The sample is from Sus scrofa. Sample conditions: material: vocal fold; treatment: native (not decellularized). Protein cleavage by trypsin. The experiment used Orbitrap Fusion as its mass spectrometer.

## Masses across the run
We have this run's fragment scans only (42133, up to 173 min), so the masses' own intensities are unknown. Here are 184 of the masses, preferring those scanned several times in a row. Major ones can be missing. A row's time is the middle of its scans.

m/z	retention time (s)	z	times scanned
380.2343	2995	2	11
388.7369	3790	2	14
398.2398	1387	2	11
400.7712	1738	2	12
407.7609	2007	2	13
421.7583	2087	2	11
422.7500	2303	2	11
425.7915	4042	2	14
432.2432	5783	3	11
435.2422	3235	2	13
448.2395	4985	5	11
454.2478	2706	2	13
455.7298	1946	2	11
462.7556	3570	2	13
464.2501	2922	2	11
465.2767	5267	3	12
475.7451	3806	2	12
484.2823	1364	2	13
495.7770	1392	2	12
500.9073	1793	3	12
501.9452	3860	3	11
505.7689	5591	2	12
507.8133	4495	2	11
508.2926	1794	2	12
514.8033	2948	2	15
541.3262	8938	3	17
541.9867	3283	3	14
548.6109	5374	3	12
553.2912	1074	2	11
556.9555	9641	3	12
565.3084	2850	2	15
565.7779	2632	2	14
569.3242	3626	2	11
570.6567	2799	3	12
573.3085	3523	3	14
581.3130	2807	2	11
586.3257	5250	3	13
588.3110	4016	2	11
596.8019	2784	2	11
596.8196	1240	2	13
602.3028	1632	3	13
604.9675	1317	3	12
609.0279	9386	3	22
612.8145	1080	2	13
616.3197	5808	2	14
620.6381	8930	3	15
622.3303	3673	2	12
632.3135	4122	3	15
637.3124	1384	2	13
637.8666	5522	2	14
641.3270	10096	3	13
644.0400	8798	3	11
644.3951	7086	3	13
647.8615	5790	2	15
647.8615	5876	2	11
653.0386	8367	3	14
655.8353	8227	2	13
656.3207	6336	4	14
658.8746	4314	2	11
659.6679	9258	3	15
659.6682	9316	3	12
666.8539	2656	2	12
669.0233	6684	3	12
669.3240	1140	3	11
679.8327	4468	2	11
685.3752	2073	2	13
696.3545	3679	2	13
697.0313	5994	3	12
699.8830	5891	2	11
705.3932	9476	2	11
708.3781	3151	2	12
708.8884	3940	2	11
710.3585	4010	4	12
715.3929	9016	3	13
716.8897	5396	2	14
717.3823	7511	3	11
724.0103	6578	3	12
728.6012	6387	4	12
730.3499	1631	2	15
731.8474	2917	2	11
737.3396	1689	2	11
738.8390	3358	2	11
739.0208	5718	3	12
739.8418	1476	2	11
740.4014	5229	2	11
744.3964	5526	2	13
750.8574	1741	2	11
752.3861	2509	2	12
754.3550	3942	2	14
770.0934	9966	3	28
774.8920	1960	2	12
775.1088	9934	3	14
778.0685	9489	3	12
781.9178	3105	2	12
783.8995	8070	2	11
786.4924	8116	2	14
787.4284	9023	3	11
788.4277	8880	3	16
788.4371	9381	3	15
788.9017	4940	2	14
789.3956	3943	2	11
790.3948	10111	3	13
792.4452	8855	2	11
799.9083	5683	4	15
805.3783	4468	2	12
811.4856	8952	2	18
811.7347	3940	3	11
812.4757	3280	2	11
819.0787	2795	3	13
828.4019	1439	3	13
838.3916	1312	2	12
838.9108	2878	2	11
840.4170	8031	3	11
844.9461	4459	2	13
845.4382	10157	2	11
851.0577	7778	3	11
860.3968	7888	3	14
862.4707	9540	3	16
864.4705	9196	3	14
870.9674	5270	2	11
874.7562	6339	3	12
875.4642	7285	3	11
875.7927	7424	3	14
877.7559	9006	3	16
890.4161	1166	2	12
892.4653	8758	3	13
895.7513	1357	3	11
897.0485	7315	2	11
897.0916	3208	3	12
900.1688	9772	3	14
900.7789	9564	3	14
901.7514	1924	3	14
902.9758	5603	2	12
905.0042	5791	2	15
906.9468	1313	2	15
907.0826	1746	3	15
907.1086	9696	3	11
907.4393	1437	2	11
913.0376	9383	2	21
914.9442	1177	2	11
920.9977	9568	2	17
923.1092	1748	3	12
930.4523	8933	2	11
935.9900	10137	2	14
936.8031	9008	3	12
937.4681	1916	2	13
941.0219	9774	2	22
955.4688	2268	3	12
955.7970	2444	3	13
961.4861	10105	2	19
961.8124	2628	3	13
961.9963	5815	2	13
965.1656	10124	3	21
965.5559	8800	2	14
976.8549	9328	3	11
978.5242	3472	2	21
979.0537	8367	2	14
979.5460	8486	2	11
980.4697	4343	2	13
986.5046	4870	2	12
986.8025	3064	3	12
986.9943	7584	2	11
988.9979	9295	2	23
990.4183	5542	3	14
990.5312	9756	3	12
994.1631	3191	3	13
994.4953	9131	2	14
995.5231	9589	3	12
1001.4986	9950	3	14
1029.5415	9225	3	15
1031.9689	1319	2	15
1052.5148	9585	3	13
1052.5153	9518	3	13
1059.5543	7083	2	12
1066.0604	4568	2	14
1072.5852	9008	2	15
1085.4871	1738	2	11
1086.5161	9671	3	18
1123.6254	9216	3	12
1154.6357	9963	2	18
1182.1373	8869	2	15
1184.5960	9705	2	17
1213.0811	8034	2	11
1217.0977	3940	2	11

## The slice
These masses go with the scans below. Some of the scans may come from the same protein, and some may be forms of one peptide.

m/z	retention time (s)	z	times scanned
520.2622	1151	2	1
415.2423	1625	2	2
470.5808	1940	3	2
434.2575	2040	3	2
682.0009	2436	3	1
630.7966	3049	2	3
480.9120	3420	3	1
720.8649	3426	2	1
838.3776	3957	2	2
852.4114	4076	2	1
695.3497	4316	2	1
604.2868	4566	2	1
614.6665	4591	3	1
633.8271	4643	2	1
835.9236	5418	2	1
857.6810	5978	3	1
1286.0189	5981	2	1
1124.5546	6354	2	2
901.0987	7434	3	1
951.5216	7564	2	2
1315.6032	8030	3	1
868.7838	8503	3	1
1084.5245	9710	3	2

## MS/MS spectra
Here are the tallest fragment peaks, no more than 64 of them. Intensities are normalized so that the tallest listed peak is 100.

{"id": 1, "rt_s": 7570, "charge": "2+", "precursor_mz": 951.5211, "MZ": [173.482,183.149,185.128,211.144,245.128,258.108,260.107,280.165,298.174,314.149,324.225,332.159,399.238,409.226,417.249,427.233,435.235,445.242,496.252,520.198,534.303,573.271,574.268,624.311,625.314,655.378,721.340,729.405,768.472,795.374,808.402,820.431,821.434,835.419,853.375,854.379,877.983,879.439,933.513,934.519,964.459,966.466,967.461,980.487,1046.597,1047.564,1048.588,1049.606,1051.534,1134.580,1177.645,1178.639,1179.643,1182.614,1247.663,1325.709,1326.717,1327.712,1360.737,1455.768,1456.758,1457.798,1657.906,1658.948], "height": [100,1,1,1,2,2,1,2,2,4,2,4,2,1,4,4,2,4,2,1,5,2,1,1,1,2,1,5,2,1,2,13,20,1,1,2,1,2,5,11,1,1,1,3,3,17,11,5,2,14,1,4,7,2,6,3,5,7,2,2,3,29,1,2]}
Assignment: FPSLPLLSPSLTDVPYR
Confidence in the match: 99%
From: Glycogen debranching enzyme (A0A8D0I734)
Peaks accounted for: b(2) at 245.128; internal PSL-18 at 280.165; internal PSL at 298.174; b(3)-18 at 314.149; internal LPL at 324.225; b(3) at 332.159; a(4) at 417.249; b(4)-18 at 427.233; y(3) at 435.235; b(4) at 445.242; y(4) at 534.303; b(6) at 655.378; y(13)^2 at 729.405; b(7) at 768.472; y(16)^2 at 877.983; y(9) at 1047.564; y(10) at 1134.580; y(11) at 1247.663; y(12) at 1360.737; y(13) at 1457.798; y(15) at 1657.906

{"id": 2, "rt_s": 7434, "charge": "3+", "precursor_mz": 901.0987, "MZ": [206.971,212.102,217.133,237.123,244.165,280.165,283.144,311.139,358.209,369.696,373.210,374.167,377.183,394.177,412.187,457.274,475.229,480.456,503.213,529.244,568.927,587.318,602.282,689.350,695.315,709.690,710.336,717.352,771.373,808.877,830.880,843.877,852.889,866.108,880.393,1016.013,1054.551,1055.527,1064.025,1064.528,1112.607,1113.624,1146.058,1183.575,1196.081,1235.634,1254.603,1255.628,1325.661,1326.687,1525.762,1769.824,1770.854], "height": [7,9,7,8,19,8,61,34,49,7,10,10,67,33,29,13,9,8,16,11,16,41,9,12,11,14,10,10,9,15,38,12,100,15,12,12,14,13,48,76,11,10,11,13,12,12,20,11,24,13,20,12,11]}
Assignment: YFTYPFEEVSLAAEESMIHVPNK
Confidence in the match: 90%
From: Glycogen debranching enzyme (A0A8D0I734)
Peaks accounted for: a(2) at 283.144; b(2) at 311.139; y(3) at 358.209; b(3)-18 at 394.177; b(3) at 412.187; y(4) at 457.274; internal PFEE at 503.213; internal PFEEV at 602.282; y(19)-17^2 at 1055.527; y(19)^2 at 1064.025; y(19)^2 iso1 at 1064.528; y(10) at 1183.575; y(21)^2 at 1196.081; y(11) at 1254.603; y(12) at 1325.661; y(14) at 1525.762

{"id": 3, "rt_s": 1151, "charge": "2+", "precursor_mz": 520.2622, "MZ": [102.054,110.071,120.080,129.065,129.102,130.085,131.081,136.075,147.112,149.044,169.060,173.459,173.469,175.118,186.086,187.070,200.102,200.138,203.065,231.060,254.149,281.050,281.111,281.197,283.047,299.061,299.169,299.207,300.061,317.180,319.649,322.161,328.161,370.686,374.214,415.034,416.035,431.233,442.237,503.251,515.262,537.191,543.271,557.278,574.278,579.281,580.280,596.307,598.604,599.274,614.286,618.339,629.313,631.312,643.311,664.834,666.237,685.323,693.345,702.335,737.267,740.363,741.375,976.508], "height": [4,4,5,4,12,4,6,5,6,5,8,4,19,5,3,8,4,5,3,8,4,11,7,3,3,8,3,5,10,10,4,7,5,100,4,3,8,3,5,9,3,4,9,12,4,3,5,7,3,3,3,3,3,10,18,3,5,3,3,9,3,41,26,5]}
Assignment: EGIPPDQQR
Confidence in the match: 98%
From: Polyubiquitin-C (UBC, P0CG68) (or a close relative)
Peaks accounted for: a(1) at 102.054; b(2)-18 at 169.060; y(1) at 175.118; b(2) at 187.070; y(5)^2 at 322.161; y(6)^2 at 370.686; y(3) at 431.233; y(5) at 643.311; y(6) at 740.363

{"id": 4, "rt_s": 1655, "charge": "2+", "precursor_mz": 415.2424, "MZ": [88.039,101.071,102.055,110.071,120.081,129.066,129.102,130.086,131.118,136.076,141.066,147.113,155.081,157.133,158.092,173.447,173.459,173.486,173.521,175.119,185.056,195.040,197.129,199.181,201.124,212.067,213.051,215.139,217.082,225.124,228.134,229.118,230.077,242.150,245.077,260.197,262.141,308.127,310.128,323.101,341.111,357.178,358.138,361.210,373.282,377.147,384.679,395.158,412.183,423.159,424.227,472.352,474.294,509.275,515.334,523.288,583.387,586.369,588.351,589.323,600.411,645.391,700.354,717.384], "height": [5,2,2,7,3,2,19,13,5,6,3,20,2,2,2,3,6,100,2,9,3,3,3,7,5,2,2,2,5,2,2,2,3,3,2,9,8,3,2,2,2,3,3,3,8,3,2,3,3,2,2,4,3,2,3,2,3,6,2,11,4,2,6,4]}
Assignment: DNQVLIK
Confidence in the match: 95%
From: Quinone oxidoreductase (CRYZ, Q0MVN8)
Peaks accounted for: a(1) at 88.039; Imm-Q at 101.071; y(1)-18 at 129.102; y(1)-17 at 130.086; y(1) at 147.113; b(2)-18 at 212.067; b(2)-17 at 213.051; b(2) at 230.077; y(2) at 260.197; b(3)-17 at 341.111; b(3) at 358.138; y(3) at 373.282; y(4) at 472.352; y(5)-17 at 583.387; y(5) at 600.411

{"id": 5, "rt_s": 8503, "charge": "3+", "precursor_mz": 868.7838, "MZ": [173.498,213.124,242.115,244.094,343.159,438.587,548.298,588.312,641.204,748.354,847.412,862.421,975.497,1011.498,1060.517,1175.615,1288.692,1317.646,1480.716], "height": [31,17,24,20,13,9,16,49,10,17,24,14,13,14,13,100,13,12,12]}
Assignment: DQVEYLVQQNVIPPFC[Carboxymethyl]NLLSVK
Confidence in the match: 90%
From: Importin subunit alpha (KPNA3, C6K7I1)
Peaks accounted for: b(2) at 244.094; b(3) at 343.159; y(10)^2 at 588.312; b(6) at 748.354; b(7) at 847.412; b(8) at 975.497; y(10) at 1175.615; y(11) at 1288.692

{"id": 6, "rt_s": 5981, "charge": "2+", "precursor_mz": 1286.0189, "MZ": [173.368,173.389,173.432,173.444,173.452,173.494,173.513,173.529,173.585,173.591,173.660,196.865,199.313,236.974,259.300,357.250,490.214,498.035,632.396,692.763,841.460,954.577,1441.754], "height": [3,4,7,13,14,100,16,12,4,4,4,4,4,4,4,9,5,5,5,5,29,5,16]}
Assignment: C[Carboxymethyl]ESEEQEDGGGC[Carboxymethyl]YNIPNWSPLK
Confidence in the match: 60%
Competing matches: something unlisted (prob. 40%)
From: Glycogen debranching enzyme (A0A8D0I734), if the peptide is right
Peaks accounted for: y(3) at 357.250; y(7) at 841.460

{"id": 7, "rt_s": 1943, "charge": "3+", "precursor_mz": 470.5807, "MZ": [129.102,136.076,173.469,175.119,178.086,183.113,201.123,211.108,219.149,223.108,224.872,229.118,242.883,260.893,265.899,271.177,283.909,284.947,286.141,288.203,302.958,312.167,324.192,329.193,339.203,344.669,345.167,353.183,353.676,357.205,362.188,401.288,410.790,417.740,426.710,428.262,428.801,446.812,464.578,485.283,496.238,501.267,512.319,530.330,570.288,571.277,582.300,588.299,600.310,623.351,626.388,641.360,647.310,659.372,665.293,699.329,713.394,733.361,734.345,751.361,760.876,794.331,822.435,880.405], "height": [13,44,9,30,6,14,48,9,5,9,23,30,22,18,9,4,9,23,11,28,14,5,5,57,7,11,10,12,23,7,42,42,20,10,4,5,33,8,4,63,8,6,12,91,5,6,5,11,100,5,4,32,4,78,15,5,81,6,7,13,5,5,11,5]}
Assignment: KKDESYEELLR
Confidence in the match: 99%
From: Titin (A0A8D0ULV1)
Peaks accounted for: b(2)^2 at 129.102; Imm-Y at 136.076; y(1) at 175.119; y(2)-17 at 271.177; b(5)-17^2 at 286.141; y(2) at 288.203; y(3) at 401.288; parent-18^3 at 464.578; b(4) at 501.267; y(4)-18 at 512.319; y(4) at 530.330; b(5)-18 at 570.288; b(5)-17 at 571.277; b(5) at 588.299; y(5)-18 at 641.360; y(5) at 659.372; b(6) at 751.361; y(6) at 822.435; b(7) at 880.405
Another precursor seems to contribute: EVIDGVPGR [z=2] - b(2) at 229.118; y(3) at 329.193; y(4) at 428.262; y(5) at 485.283; y(6) at 600.310; y(7) at 713.394

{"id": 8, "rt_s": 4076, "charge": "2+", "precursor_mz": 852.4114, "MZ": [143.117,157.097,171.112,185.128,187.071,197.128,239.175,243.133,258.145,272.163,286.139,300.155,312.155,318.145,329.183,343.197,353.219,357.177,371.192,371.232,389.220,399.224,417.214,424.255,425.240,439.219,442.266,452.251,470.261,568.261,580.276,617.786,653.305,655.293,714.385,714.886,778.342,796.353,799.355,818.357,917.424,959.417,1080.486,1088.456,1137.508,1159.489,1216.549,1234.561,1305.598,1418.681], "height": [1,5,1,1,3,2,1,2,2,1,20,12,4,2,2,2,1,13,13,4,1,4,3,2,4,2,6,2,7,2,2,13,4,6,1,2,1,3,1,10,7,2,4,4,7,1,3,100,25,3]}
Assignment: VGEIAPGYVYSEYEK
Confidence in the match: 99%
From: Titin (A0A8D0ULV1)
Peaks accounted for: b(2) at 157.097; internal IA at 185.128; internal GE at 187.071; internal EI at 243.133; a(3) at 258.145; b(3) at 286.139; internal GEI at 300.155; internal PGY at 318.145; internal GEIA at 371.192; b(4) at 399.224; internal PGYV at 417.214; y(3) at 439.219; a(5) at 442.266; b(5)-18 at 452.251; b(5) at 470.261; y(4) at 568.261; internal PGYVY at 580.276; y(10)^2 at 617.786; y(11)^2 at 653.305; y(5) at 655.293; y(6) at 818.357; y(7) at 917.424; y(8) at 1080.486; y(9) at 1137.508; y(10)-18 at 1216.549; y(10) at 1234.561; y(11) at 1305.598; y(12) at 1418.681

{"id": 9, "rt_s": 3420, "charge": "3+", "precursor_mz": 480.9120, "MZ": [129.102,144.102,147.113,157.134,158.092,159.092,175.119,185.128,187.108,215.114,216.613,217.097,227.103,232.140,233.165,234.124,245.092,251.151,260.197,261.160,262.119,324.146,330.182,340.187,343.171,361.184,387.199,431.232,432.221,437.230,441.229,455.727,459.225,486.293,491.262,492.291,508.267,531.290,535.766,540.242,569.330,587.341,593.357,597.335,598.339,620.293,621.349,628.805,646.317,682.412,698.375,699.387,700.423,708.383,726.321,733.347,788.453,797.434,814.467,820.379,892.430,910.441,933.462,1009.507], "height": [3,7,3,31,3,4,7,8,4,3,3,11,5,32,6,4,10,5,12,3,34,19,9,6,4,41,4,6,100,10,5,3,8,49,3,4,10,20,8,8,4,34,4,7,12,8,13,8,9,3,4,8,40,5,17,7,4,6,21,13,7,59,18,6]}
Assignment: ALWHLSSDVAEGR
Confidence in the match: 99%
From: Glycogen debranching enzyme (A0A8D0I734)
Peaks accounted for: a(2) at 157.134; y(1)-17 at 158.092; Imm-W at 159.092; y(1) at 175.119; b(2) at 185.128; y(2)-17 at 215.114; y(4)^2 at 216.613; y(2) at 232.140; internal HL at 251.151; internal WH at 324.146; y(3)-18 at 343.171; y(3) at 361.184; y(4) at 432.221; internal LWH at 437.230; b(8)^2 at 455.727; b(4) at 508.267; y(5) at 531.290; y(10)^2 at 535.766; a(5) at 593.357; y(11)-17^2 at 620.293; b(5) at 621.349; y(11)^2 at 628.805; y(6) at 646.317; b(6) at 708.383; y(7) at 733.347; y(8) at 820.379; b(8)-18 at 892.430; b(8) at 910.441; y(9) at 933.462; b(9) at 1009.507
Another precursor seems to contribute: FNITPEIK [z=2] - y(1) at 147.113; y(2) at 260.197; b(2) at 262.119; y(4) at 486.293; y(5) at 587.341; y(6) at 700.423; y(7) at 814.467

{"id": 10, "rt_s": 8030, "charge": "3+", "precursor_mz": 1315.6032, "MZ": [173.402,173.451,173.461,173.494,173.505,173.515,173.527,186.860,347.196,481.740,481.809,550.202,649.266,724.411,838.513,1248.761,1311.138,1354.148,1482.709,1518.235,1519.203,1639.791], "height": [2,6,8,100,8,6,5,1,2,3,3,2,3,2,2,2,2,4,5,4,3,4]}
Assignment: FTC[Carboxymethyl]SAVNEAGTVSTSC[Carboxymethyl]YLAVQVSEEFEKETTAVAEK
Confidence in the match: 60%
Competing matches: something unlisted (prob. 40%)
From: Titin (A0A8D0ULV1), if the peptide is right
Peaks accounted for: y(3) at 347.196; b(5)-18 at 550.202; b(6)-18 at 649.266; y(24)^2 at 1354.148; y(27)^2 at 1482.709; y(28)^2 at 1518.235; y(30)^2 at 1639.791

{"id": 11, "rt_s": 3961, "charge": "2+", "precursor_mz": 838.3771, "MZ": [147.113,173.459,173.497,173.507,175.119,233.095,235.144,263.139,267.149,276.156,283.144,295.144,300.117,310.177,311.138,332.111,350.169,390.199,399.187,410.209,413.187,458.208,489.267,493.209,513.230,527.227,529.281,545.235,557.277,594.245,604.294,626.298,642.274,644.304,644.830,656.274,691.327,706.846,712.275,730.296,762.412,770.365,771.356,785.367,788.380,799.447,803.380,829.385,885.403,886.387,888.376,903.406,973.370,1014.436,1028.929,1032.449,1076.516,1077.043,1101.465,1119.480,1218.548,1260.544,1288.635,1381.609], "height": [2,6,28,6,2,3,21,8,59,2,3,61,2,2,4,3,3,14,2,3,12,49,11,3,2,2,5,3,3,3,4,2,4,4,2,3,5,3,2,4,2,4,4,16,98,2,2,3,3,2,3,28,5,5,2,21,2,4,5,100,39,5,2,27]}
Assignment: FFYVSEDPSDVNEK
Confidence in the match: 99%
From: Glycogen debranching enzyme (A0A8D0I734)
Peaks accounted for: y(1) at 147.113; internal YV-28 at 235.144; internal YV at 263.139; a(2) at 267.149; y(2) at 276.156; internal FY-28 at 283.144; b(2) at 295.144; internal DPS at 300.117; internal FY at 311.138; internal SED at 332.111; internal YVS at 350.169; y(3) at 390.199; internal PSDV at 399.187; internal FYV at 410.209; b(3) at 458.208; y(4) at 489.267; internal PSDVN at 513.230; a(4) at 529.281; b(4) at 557.277; y(5) at 604.294; b(5)-18 at 626.298; internal PSDVNE at 642.274; b(5) at 644.304; y(6) at 691.327; y(7)-18 at 770.365; y(7)-17 at 771.356; y(7) at 788.380; y(8)-18 at 885.403; y(8)-17 at 886.387; b(7) at 888.376; y(8) at 903.406; y(9)-18 at 1014.436; y(9) at 1032.449; y(10)-18 at 1101.465; y(10) at 1119.480; y(11) at 1218.548; y(12) at 1381.609

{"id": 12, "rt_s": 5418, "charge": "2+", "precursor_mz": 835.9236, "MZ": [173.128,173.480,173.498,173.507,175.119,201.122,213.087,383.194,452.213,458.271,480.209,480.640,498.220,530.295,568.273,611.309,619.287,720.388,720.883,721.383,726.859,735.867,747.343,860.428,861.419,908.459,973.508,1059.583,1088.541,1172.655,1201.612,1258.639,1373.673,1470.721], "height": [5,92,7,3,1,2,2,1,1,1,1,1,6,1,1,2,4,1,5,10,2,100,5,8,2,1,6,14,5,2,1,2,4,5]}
Assignment: TVPN[Deamidated]GLDILQC[Carboxymethyl]PVSR
Confidence in the match: 99%
From: Glycogen debranching enzyme (A0A8D0I734)
Peaks accounted for: a(2) at 173.128; y(1) at 175.119; b(2) at 201.122; internal PN[Deamidated] at 213.087; internal PN[Deamidated]GL at 383.194; b(5)-18 at 452.213; y(4) at 458.271; internal PN[Deamidated]GLD at 498.220; y(5) at 619.287; y(13)-18^2 at 726.859; y(13)^2 at 735.867; y(6) at 747.343; y(7) at 860.428; y(8) at 973.508; y(9) at 1088.541; y(10) at 1201.612; y(11) at 1258.639; y(12) at 1373.673; y(13) at 1470.721

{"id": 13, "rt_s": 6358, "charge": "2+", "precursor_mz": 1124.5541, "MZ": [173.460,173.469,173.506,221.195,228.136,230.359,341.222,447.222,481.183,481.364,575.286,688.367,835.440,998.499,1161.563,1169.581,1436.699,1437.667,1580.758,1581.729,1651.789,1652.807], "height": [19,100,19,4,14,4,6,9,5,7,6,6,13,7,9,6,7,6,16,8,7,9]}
Assignment: LNLQQAGSFQYYFLQGNEK
Confidence in the match: 99%
From: Glycogen debranching enzyme (A0A8D0I734)
Peaks accounted for: b(2) at 228.136; b(3) at 341.222; y(4) at 447.222; y(5) at 575.286; y(6) at 688.367; y(7) at 835.440; y(8) at 998.499; y(9) at 1161.563; y(11) at 1436.699; y(13) at 1580.758; y(14) at 1651.789

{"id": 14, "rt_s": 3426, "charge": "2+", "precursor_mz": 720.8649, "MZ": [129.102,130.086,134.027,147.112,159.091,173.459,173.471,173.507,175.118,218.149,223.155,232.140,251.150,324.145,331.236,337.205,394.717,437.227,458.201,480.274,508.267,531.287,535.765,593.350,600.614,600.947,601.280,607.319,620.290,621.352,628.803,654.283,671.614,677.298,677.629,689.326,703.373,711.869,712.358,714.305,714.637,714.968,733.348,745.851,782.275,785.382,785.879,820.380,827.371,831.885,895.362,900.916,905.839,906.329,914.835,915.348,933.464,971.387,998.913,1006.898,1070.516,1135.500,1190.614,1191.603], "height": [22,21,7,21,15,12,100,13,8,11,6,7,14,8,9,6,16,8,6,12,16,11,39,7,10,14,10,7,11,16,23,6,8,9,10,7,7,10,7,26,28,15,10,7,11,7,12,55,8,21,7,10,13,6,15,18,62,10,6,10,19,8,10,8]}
The same neutral mass as scan 9, at another charge and at about the same time. Recurring here: scan 9's y(1), y(2), y(5), y(7), y(8), y(9), y(10)^2 and y(11)^2.
Assignment: ALWHLSSDVAEGR
Confidence in the match: 99%
From: Glycogen debranching enzyme (A0A8D0I734)
Peaks accounted for: Imm-W at 159.091; y(1) at 175.118; y(2) at 232.140; internal LWH at 437.227; a(4) at 480.274; b(4) at 508.267; y(5) at 531.287; y(10)^2 at 535.765; y(11)-17^2 at 620.290; b(5) at 621.352; y(11)^2 at 628.803; parent-17^2 at 712.358; y(7) at 733.348; y(8) at 820.380; y(9) at 933.464; y(10) at 1070.516

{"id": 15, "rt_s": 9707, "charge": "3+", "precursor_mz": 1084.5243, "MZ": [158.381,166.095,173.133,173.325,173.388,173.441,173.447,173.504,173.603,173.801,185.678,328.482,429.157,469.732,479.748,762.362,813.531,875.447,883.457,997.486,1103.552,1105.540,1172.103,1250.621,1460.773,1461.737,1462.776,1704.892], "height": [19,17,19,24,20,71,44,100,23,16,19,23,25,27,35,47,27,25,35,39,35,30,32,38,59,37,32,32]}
Assignment: MYPTDDSVPLSAGTLDQPLFEVIQEAMQR
Confidence in the match: 60%
Competing matches: something unlisted (prob. 40%)
From: Glycogen debranching enzyme (A0A8D0I734), if the peptide is right
Peaks accounted for: y(6) at 762.362; y(7) at 875.447; y(9) at 1103.552; y(21)^2 at 1172.103; y(10) at 1250.621; y(12) at 1460.773

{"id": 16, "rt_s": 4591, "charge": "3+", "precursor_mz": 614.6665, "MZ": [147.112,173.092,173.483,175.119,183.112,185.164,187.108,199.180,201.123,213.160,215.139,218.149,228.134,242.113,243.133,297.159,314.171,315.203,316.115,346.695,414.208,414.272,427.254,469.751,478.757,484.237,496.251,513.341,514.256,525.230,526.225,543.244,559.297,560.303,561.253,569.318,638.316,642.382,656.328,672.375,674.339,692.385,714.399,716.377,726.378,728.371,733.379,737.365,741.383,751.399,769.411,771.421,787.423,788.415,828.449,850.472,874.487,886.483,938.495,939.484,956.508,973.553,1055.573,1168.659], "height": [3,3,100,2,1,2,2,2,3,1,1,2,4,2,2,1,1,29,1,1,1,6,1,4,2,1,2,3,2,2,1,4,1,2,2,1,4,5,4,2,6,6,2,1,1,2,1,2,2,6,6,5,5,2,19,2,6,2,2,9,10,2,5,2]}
Assignment: ATSTAELLVQGEEVVPAK
Confidence in the match: 99%
From: Titin (A0A8D0ULV1)
Peaks accounted for: y(1) at 147.112; b(2) at 173.092; internal LV-28 at 185.164; y(2)-17 at 201.123; internal LV at 213.160; internal EL-28 at 215.139; y(2) at 218.149; internal VQ at 228.134; b(3)-18 at 242.113; internal EL at 243.133; internal AEL at 314.171; y(3) at 315.203; internal GEE at 316.115; y(4) at 414.272; internal AELL at 427.254; y(9)-18^2 at 469.751; y(9)^2 at 478.757; y(5) at 513.341; b(6)-18 at 543.244; b(6) at 561.253; y(6) at 642.382; b(7)-18 at 656.328; b(7) at 674.339; b(8)-18 at 769.411; y(7) at 771.421; b(8) at 787.423; y(8) at 828.449; b(9) at 886.483; y(9)-18 at 938.495; y(9)-17 at 939.484; y(9) at 956.508; y(10) at 1055.573; y(11) at 1168.659

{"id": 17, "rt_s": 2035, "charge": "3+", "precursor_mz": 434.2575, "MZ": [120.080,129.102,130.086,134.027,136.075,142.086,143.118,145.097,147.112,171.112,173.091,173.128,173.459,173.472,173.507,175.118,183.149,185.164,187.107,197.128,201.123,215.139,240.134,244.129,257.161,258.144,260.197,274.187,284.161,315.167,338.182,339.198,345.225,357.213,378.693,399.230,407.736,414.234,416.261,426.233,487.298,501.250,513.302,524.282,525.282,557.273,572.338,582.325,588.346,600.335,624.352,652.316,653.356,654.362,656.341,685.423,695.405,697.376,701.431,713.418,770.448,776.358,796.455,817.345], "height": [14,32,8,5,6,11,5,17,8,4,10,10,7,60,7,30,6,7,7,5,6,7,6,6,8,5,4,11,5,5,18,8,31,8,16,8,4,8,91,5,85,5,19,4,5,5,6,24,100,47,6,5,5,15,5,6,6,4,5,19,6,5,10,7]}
Assignment: KEVGVSITAAAVR
Confidence in the match: 99%
From: Titin (A0A8D0ULV1)
Peaks accounted for: internal AV-28 at 143.118; internal TA-28 at 145.097; internal AV at 171.112; internal TA at 173.091; internal SI-28 at 173.128; y(1) at 175.118; internal VS at 187.107; internal IT-18 at 197.128; internal SI at 201.123; internal IT at 215.139; b(2)-18 at 240.134; internal GVS at 244.129; y(2)-17 at 257.161; b(2) at 258.144; y(2) at 274.187; internal TAAA at 315.167; y(3) at 345.225; b(3) at 357.213; y(4)-17 at 399.230; b(8)^2 at 407.736; b(4) at 414.234; y(4) at 416.261; y(5) at 487.298; b(5) at 513.302; a(6) at 572.338; b(6)-18 at 582.325; y(6) at 588.346; b(6) at 600.335; a(7) at 685.423; b(7)-18 at 695.405; y(7) at 701.431; b(7) at 713.418; y(8)-18 at 770.448; b(8)-18 at 796.455

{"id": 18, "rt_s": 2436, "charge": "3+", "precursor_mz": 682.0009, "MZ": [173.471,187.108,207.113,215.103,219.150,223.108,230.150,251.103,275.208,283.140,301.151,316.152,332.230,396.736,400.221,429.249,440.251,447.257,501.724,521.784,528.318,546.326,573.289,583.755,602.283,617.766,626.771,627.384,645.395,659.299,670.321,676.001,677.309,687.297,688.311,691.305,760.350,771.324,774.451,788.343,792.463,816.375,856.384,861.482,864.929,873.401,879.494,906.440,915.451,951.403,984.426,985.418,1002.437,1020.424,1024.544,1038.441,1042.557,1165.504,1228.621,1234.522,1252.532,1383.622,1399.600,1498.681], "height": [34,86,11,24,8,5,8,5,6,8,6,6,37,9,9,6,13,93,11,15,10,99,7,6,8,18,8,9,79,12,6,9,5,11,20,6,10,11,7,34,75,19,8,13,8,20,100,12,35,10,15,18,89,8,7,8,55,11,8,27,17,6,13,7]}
Assignment: DVTKEDQGEYSFVVDGKK
Confidence in the match: 99%
From: Titin (A0A8D0ULV1)
Peaks accounted for: a(2) at 187.108; b(2) at 215.103; internal YS-28 at 223.108; internal TK at 230.150; internal YS at 251.103; y(2) at 275.208; internal DGK at 301.151; b(3) at 316.152; y(3) at 332.230; y(7)^2 at 396.736; internal VDGK at 400.221; y(4)-18 at 429.249; y(8)^2 at 440.251; y(4) at 447.257; b(9)^2 at 501.724; y(9)^2 at 521.784; y(5)-18 at 528.318; y(5) at 546.326; b(5) at 573.289; b(11)-18^2 at 617.766; b(11)^2 at 626.771; y(6)-18 at 627.384; y(6) at 645.395; parent-18^3 at 676.001; b(6) at 688.311; b(12)-18^2 at 691.305; y(7)-18 at 774.451; y(7) at 792.463; b(7) at 816.375; y(8)-18 at 861.482; y(15)^2 at 864.929; b(8) at 873.401; y(8) at 879.494; y(16)-18^2 at 906.440; y(16)^2 at 915.451; b(9)-18 at 984.426; b(9)-17 at 985.418; b(9) at 1002.437; y(9)-18 at 1024.544; y(9) at 1042.557; b(10) at 1165.504; y(11) at 1228.621; b(11)-18 at 1234.522; b(11) at 1252.532; b(12) at 1399.600; b(13) at 1498.681

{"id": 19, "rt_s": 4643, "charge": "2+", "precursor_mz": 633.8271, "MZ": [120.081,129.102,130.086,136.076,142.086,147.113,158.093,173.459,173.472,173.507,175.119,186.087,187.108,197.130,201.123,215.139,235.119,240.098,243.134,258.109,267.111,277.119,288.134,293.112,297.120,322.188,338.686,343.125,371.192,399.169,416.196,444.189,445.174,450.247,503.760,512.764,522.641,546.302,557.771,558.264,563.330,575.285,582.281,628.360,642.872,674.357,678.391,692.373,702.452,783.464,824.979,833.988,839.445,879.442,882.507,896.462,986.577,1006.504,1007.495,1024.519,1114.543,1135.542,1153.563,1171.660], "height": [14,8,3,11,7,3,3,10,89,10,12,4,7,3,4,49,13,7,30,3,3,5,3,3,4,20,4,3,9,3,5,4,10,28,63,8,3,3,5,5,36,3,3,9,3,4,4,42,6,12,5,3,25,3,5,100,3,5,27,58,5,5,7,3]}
Assignment: LEQGFELQFR
Confidence in the match: 99%
From: Glycogen debranching enzyme (A0A8D0I734)
Peaks accounted for: Imm-F at 120.081; y(1)-17 at 158.093; y(1) at 175.119; internal QG at 186.087; a(2) at 215.139; internal EQ-18 at 240.098; b(2) at 243.134; internal EQ at 258.109; internal FE at 277.119; y(2) at 322.188; b(3) at 371.192; y(3) at 450.247; y(8)-18^2 at 503.760; y(8)^2 at 512.764; y(4)-17 at 546.302; y(4) at 563.330; b(5) at 575.285; y(5)-18 at 674.357; y(5) at 692.373; y(6) at 839.445; y(7)-17 at 879.442; y(7) at 896.462; y(8)-18 at 1006.504; y(8)-17 at 1007.495; y(8) at 1024.519; y(9) at 1153.563

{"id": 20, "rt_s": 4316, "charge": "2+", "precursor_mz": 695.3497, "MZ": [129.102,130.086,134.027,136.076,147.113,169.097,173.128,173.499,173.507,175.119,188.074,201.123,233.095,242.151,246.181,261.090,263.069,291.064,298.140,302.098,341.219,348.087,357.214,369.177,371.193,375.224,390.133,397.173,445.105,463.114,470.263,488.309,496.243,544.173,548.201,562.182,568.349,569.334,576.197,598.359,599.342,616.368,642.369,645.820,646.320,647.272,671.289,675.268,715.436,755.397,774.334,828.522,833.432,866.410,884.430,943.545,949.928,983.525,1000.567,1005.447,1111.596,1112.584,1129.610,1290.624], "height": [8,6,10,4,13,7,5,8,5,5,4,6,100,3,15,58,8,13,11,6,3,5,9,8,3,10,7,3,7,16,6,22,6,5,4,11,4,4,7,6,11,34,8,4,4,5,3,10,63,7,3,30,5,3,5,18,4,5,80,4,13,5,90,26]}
Assignment: VC[Carboxymethyl]EGDIVQLEVK
Confidence in the match: 99%
From: Titin (A0A8D0ULV1)
Peaks accounted for: y(1)-18 at 129.102; y(1)-17 at 130.086; y(1) at 147.113; a(2) at 233.095; internal QL at 242.151; y(2) at 246.181; b(2) at 261.090; internal C[Carboxymethyl]E-28 at 263.069; internal C[Carboxymethyl]E at 291.064; internal EGD at 302.098; internal IVQ at 341.219; internal C[Carboxymethyl]EG at 348.087; y(3)-18 at 357.214; internal QLE at 371.193; y(3) at 375.224; b(3) at 390.133; internal C[Carboxymethyl]EGD at 463.114; internal VQLE at 470.263; y(4) at 488.309; b(5)-18 at 544.173; b(5) at 562.182; y(5)-18 at 598.359; y(5)-17 at 599.342; y(5) at 616.368; y(11)^2 at 645.820; y(11)^2 iso1 at 646.320; a(6) at 647.272; b(6) at 675.268; y(6) at 715.436; b(7) at 774.334; y(7) at 828.522; y(8) at 943.545; y(9) at 1000.567; y(10)-18 at 1111.596; y(10)-17 at 1112.584; y(10) at 1129.610; y(11) at 1290.624

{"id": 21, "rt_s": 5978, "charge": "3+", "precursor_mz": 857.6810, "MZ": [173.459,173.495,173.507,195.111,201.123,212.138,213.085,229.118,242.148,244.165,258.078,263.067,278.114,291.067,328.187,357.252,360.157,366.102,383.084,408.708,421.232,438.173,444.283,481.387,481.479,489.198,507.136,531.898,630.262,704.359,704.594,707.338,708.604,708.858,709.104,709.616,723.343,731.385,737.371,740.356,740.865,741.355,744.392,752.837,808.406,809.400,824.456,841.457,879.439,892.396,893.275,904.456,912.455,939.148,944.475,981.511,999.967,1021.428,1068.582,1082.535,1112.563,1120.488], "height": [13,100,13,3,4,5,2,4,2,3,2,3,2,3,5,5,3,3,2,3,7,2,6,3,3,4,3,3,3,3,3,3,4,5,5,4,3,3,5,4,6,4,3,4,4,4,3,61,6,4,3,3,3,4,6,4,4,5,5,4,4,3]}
Assignment: C[Carboxymethyl]ESEEQEDGGGC[Carboxymethyl]YNIPNWSPLK
Confidence in the match: 90%
From: Glycogen debranching enzyme (A0A8D0I734)
Peaks accounted for: a(2) at 263.067; b(2) at 291.067; y(3) at 357.252; y(7)^2 at 421.232; y(4) at 444.283; b(4) at 507.136; y(6) at 744.392; y(7) at 841.457; b(7) at 893.275; y(9) at 1068.582

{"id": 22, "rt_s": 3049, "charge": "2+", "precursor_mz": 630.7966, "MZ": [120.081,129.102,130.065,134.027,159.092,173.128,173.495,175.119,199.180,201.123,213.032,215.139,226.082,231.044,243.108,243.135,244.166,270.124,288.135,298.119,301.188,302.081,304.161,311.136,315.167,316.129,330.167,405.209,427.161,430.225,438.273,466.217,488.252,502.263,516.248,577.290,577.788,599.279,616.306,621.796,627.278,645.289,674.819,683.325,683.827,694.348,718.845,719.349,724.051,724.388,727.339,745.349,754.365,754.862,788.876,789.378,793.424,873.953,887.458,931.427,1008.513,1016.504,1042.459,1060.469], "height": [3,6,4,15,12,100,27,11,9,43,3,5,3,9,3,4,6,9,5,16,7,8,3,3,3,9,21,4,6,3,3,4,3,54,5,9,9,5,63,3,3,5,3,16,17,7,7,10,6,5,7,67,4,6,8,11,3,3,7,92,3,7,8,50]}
Assignment: SLEWENPTER
Confidence in the match: 99%
From: Glycogen debranching enzyme (A0A8D0I734)
Peaks accounted for: Imm-W at 159.092; a(2) at 173.128; y(1) at 175.119; b(2) at 201.123; internal LE-28 at 215.139; internal LE at 243.135; internal EW-28 at 288.135; internal EW-18 at 298.119; y(2) at 304.161; internal EW at 316.129; b(3) at 330.167; y(3) at 405.209; y(7)^2 at 466.217; a(4) at 488.252; y(4) at 502.263; b(4) at 516.248; y(5)-17 at 599.279; y(5) at 616.306; parent-18^2 at 621.796; b(5)-18 at 627.278; b(5) at 645.289; y(6)-18 at 727.339; y(6) at 745.349; y(7) at 931.427; y(8)-18 at 1042.459; y(8) at 1060.469

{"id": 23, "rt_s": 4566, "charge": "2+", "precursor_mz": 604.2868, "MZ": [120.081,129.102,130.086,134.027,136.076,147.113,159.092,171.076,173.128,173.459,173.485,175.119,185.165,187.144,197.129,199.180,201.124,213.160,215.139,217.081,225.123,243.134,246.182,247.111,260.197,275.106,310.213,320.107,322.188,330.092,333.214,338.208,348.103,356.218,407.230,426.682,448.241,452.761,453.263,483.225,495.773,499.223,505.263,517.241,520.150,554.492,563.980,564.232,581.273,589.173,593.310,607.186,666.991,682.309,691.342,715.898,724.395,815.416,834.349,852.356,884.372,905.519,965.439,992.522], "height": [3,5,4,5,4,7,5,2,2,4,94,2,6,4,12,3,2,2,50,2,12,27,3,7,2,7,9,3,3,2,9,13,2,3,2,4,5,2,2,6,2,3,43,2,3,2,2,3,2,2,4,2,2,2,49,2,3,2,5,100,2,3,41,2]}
Assignment: ELIC[Carboxymethyl]WGDSVK
Confidence in the match: 99%
From: Glycogen debranching enzyme (A0A8D0I734)
Peaks accounted for: y(1)-18 at 129.102; y(1)-17 at 130.086; y(1) at 147.113; Imm-W at 159.092; a(2) at 215.139; b(2)-18 at 225.123; b(2) at 243.134; y(2) at 246.182; internal IC[Carboxymethyl]-28 at 247.111; internal IC[Carboxymethyl] at 275.106; internal C[Carboxymethyl]W-28 at 320.107; y(3) at 333.214; b(3)-18 at 338.208; internal C[Carboxymethyl]W at 348.103; b(3) at 356.218; y(7)^2 at 426.682; y(4) at 448.241; y(8)^2 at 483.225; b(4)-18 at 499.223; y(5) at 505.263; internal C[Carboxymethyl]WGD at 520.150; y(6) at 691.342; y(7)-18 at 834.349; y(7) at 852.356; y(8) at 965.439

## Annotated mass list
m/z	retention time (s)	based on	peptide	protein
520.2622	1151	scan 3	EGIPPDQQR	UBC (or a close relative)
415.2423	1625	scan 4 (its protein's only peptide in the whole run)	DNQVLIK	CRYZ (rests on one peptide)
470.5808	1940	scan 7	KKDESYEELLR	Titin (A0A8D0ULV1)
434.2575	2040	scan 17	KEVGVSITAAAVR	Titin (A0A8D0ULV1)
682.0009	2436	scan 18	DVTKEDQGEYSFVVDGKK	Titin (A0A8D0ULV1)
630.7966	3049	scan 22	SLEWENPTER	Glycogen debranching enzyme (A0A8D0I734)
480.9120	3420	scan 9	ALWHLSSDVAEGR	Glycogen debranching enzyme (A0A8D0I734)
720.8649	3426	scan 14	ALWHLSSDVAEGR	Glycogen debranching enzyme (A0A8D0I734)
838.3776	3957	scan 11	FFYVSEDPSDVNEK	Glycogen debranching enzyme (A0A8D0I734)
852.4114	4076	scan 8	VGEIAPGYVYSEYEK	Titin (A0A8D0ULV1)
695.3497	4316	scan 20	VC[Carboxymethyl]EGDIVQLEVK	Titin (A0A8D0ULV1)
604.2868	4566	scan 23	ELIC[Carboxymethyl]WGDSVK	Glycogen debranching enzyme (A0A8D0I734)
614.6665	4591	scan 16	ATSTAELLVQGEEVVPAK	Titin (A0A8D0ULV1)
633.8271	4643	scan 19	LEQGFELQFR	Glycogen debranching enzyme (A0A8D0I734)
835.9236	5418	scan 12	TVPN[Deamidated]GLDILQC[Carboxymethyl]PVSR	Glycogen debranching enzyme (A0A8D0I734)
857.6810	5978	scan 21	C[Carboxymethyl]ESEEQEDGGGC[Carboxymethyl]YNIPNWSPLK	Glycogen debranching enzyme (A0A8D0I734)
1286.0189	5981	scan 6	C[Carboxymethyl]ESEEQEDGGGC[Carboxymethyl]YNIPNWSPLK (uncertain)	Glycogen debranching enzyme (A0A8D0I734), if the peptide is right
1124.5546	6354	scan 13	LNLQQAGSFQYYFLQGNEK	Glycogen debranching enzyme (A0A8D0I734)
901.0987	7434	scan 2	YFTYPFEEVSLAAEESMIHVPNK	Glycogen debranching enzyme (A0A8D0I734)
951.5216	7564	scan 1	FPSLPLLSPSLTDVPYR	Glycogen debranching enzyme (A0A8D0I734)
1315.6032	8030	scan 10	FTC[Carboxymethyl]SAVNEAGTVSTSC[Carboxymethyl]YLAVQVSEEFEKETTAVAEK (uncertain)	Titin (A0A8D0ULV1), if the peptide is right
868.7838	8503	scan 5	DQVEYLVQQNVIPPFC[Carboxymethyl]NLLSVK	KPNA3
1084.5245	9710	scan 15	MYPTDDSVPLSAGTLDQPLFEVIQEAMQR (uncertain)	Glycogen debranching enzyme (A0A8D0I734), if the peptide is right

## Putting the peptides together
- Scans 1, 2, 9, 11, 12, 13, 14, 19, 21, 22 and 23: 10 peptides of Glycogen debranching enzyme (A0A8D0I734). These scans cover residues 25-34, 64-73, 83-101, 253-265, 429-451, 483-492, 911-932, 1053-1069, 1167-1181 and 1338-1351 of its 1532 residues. Scans 6 and 15 may belong here too.
- Scans 7, 8, 16, 17, 18 and 20: 6 peptides of Titin (A0A8D0ULV1). These scans cover residues 185-202, 844-856, 1146-1160, 1961-1971, 2266-2283 and 2306-2317 of its 27023 residues. Scan 10 may belong here too.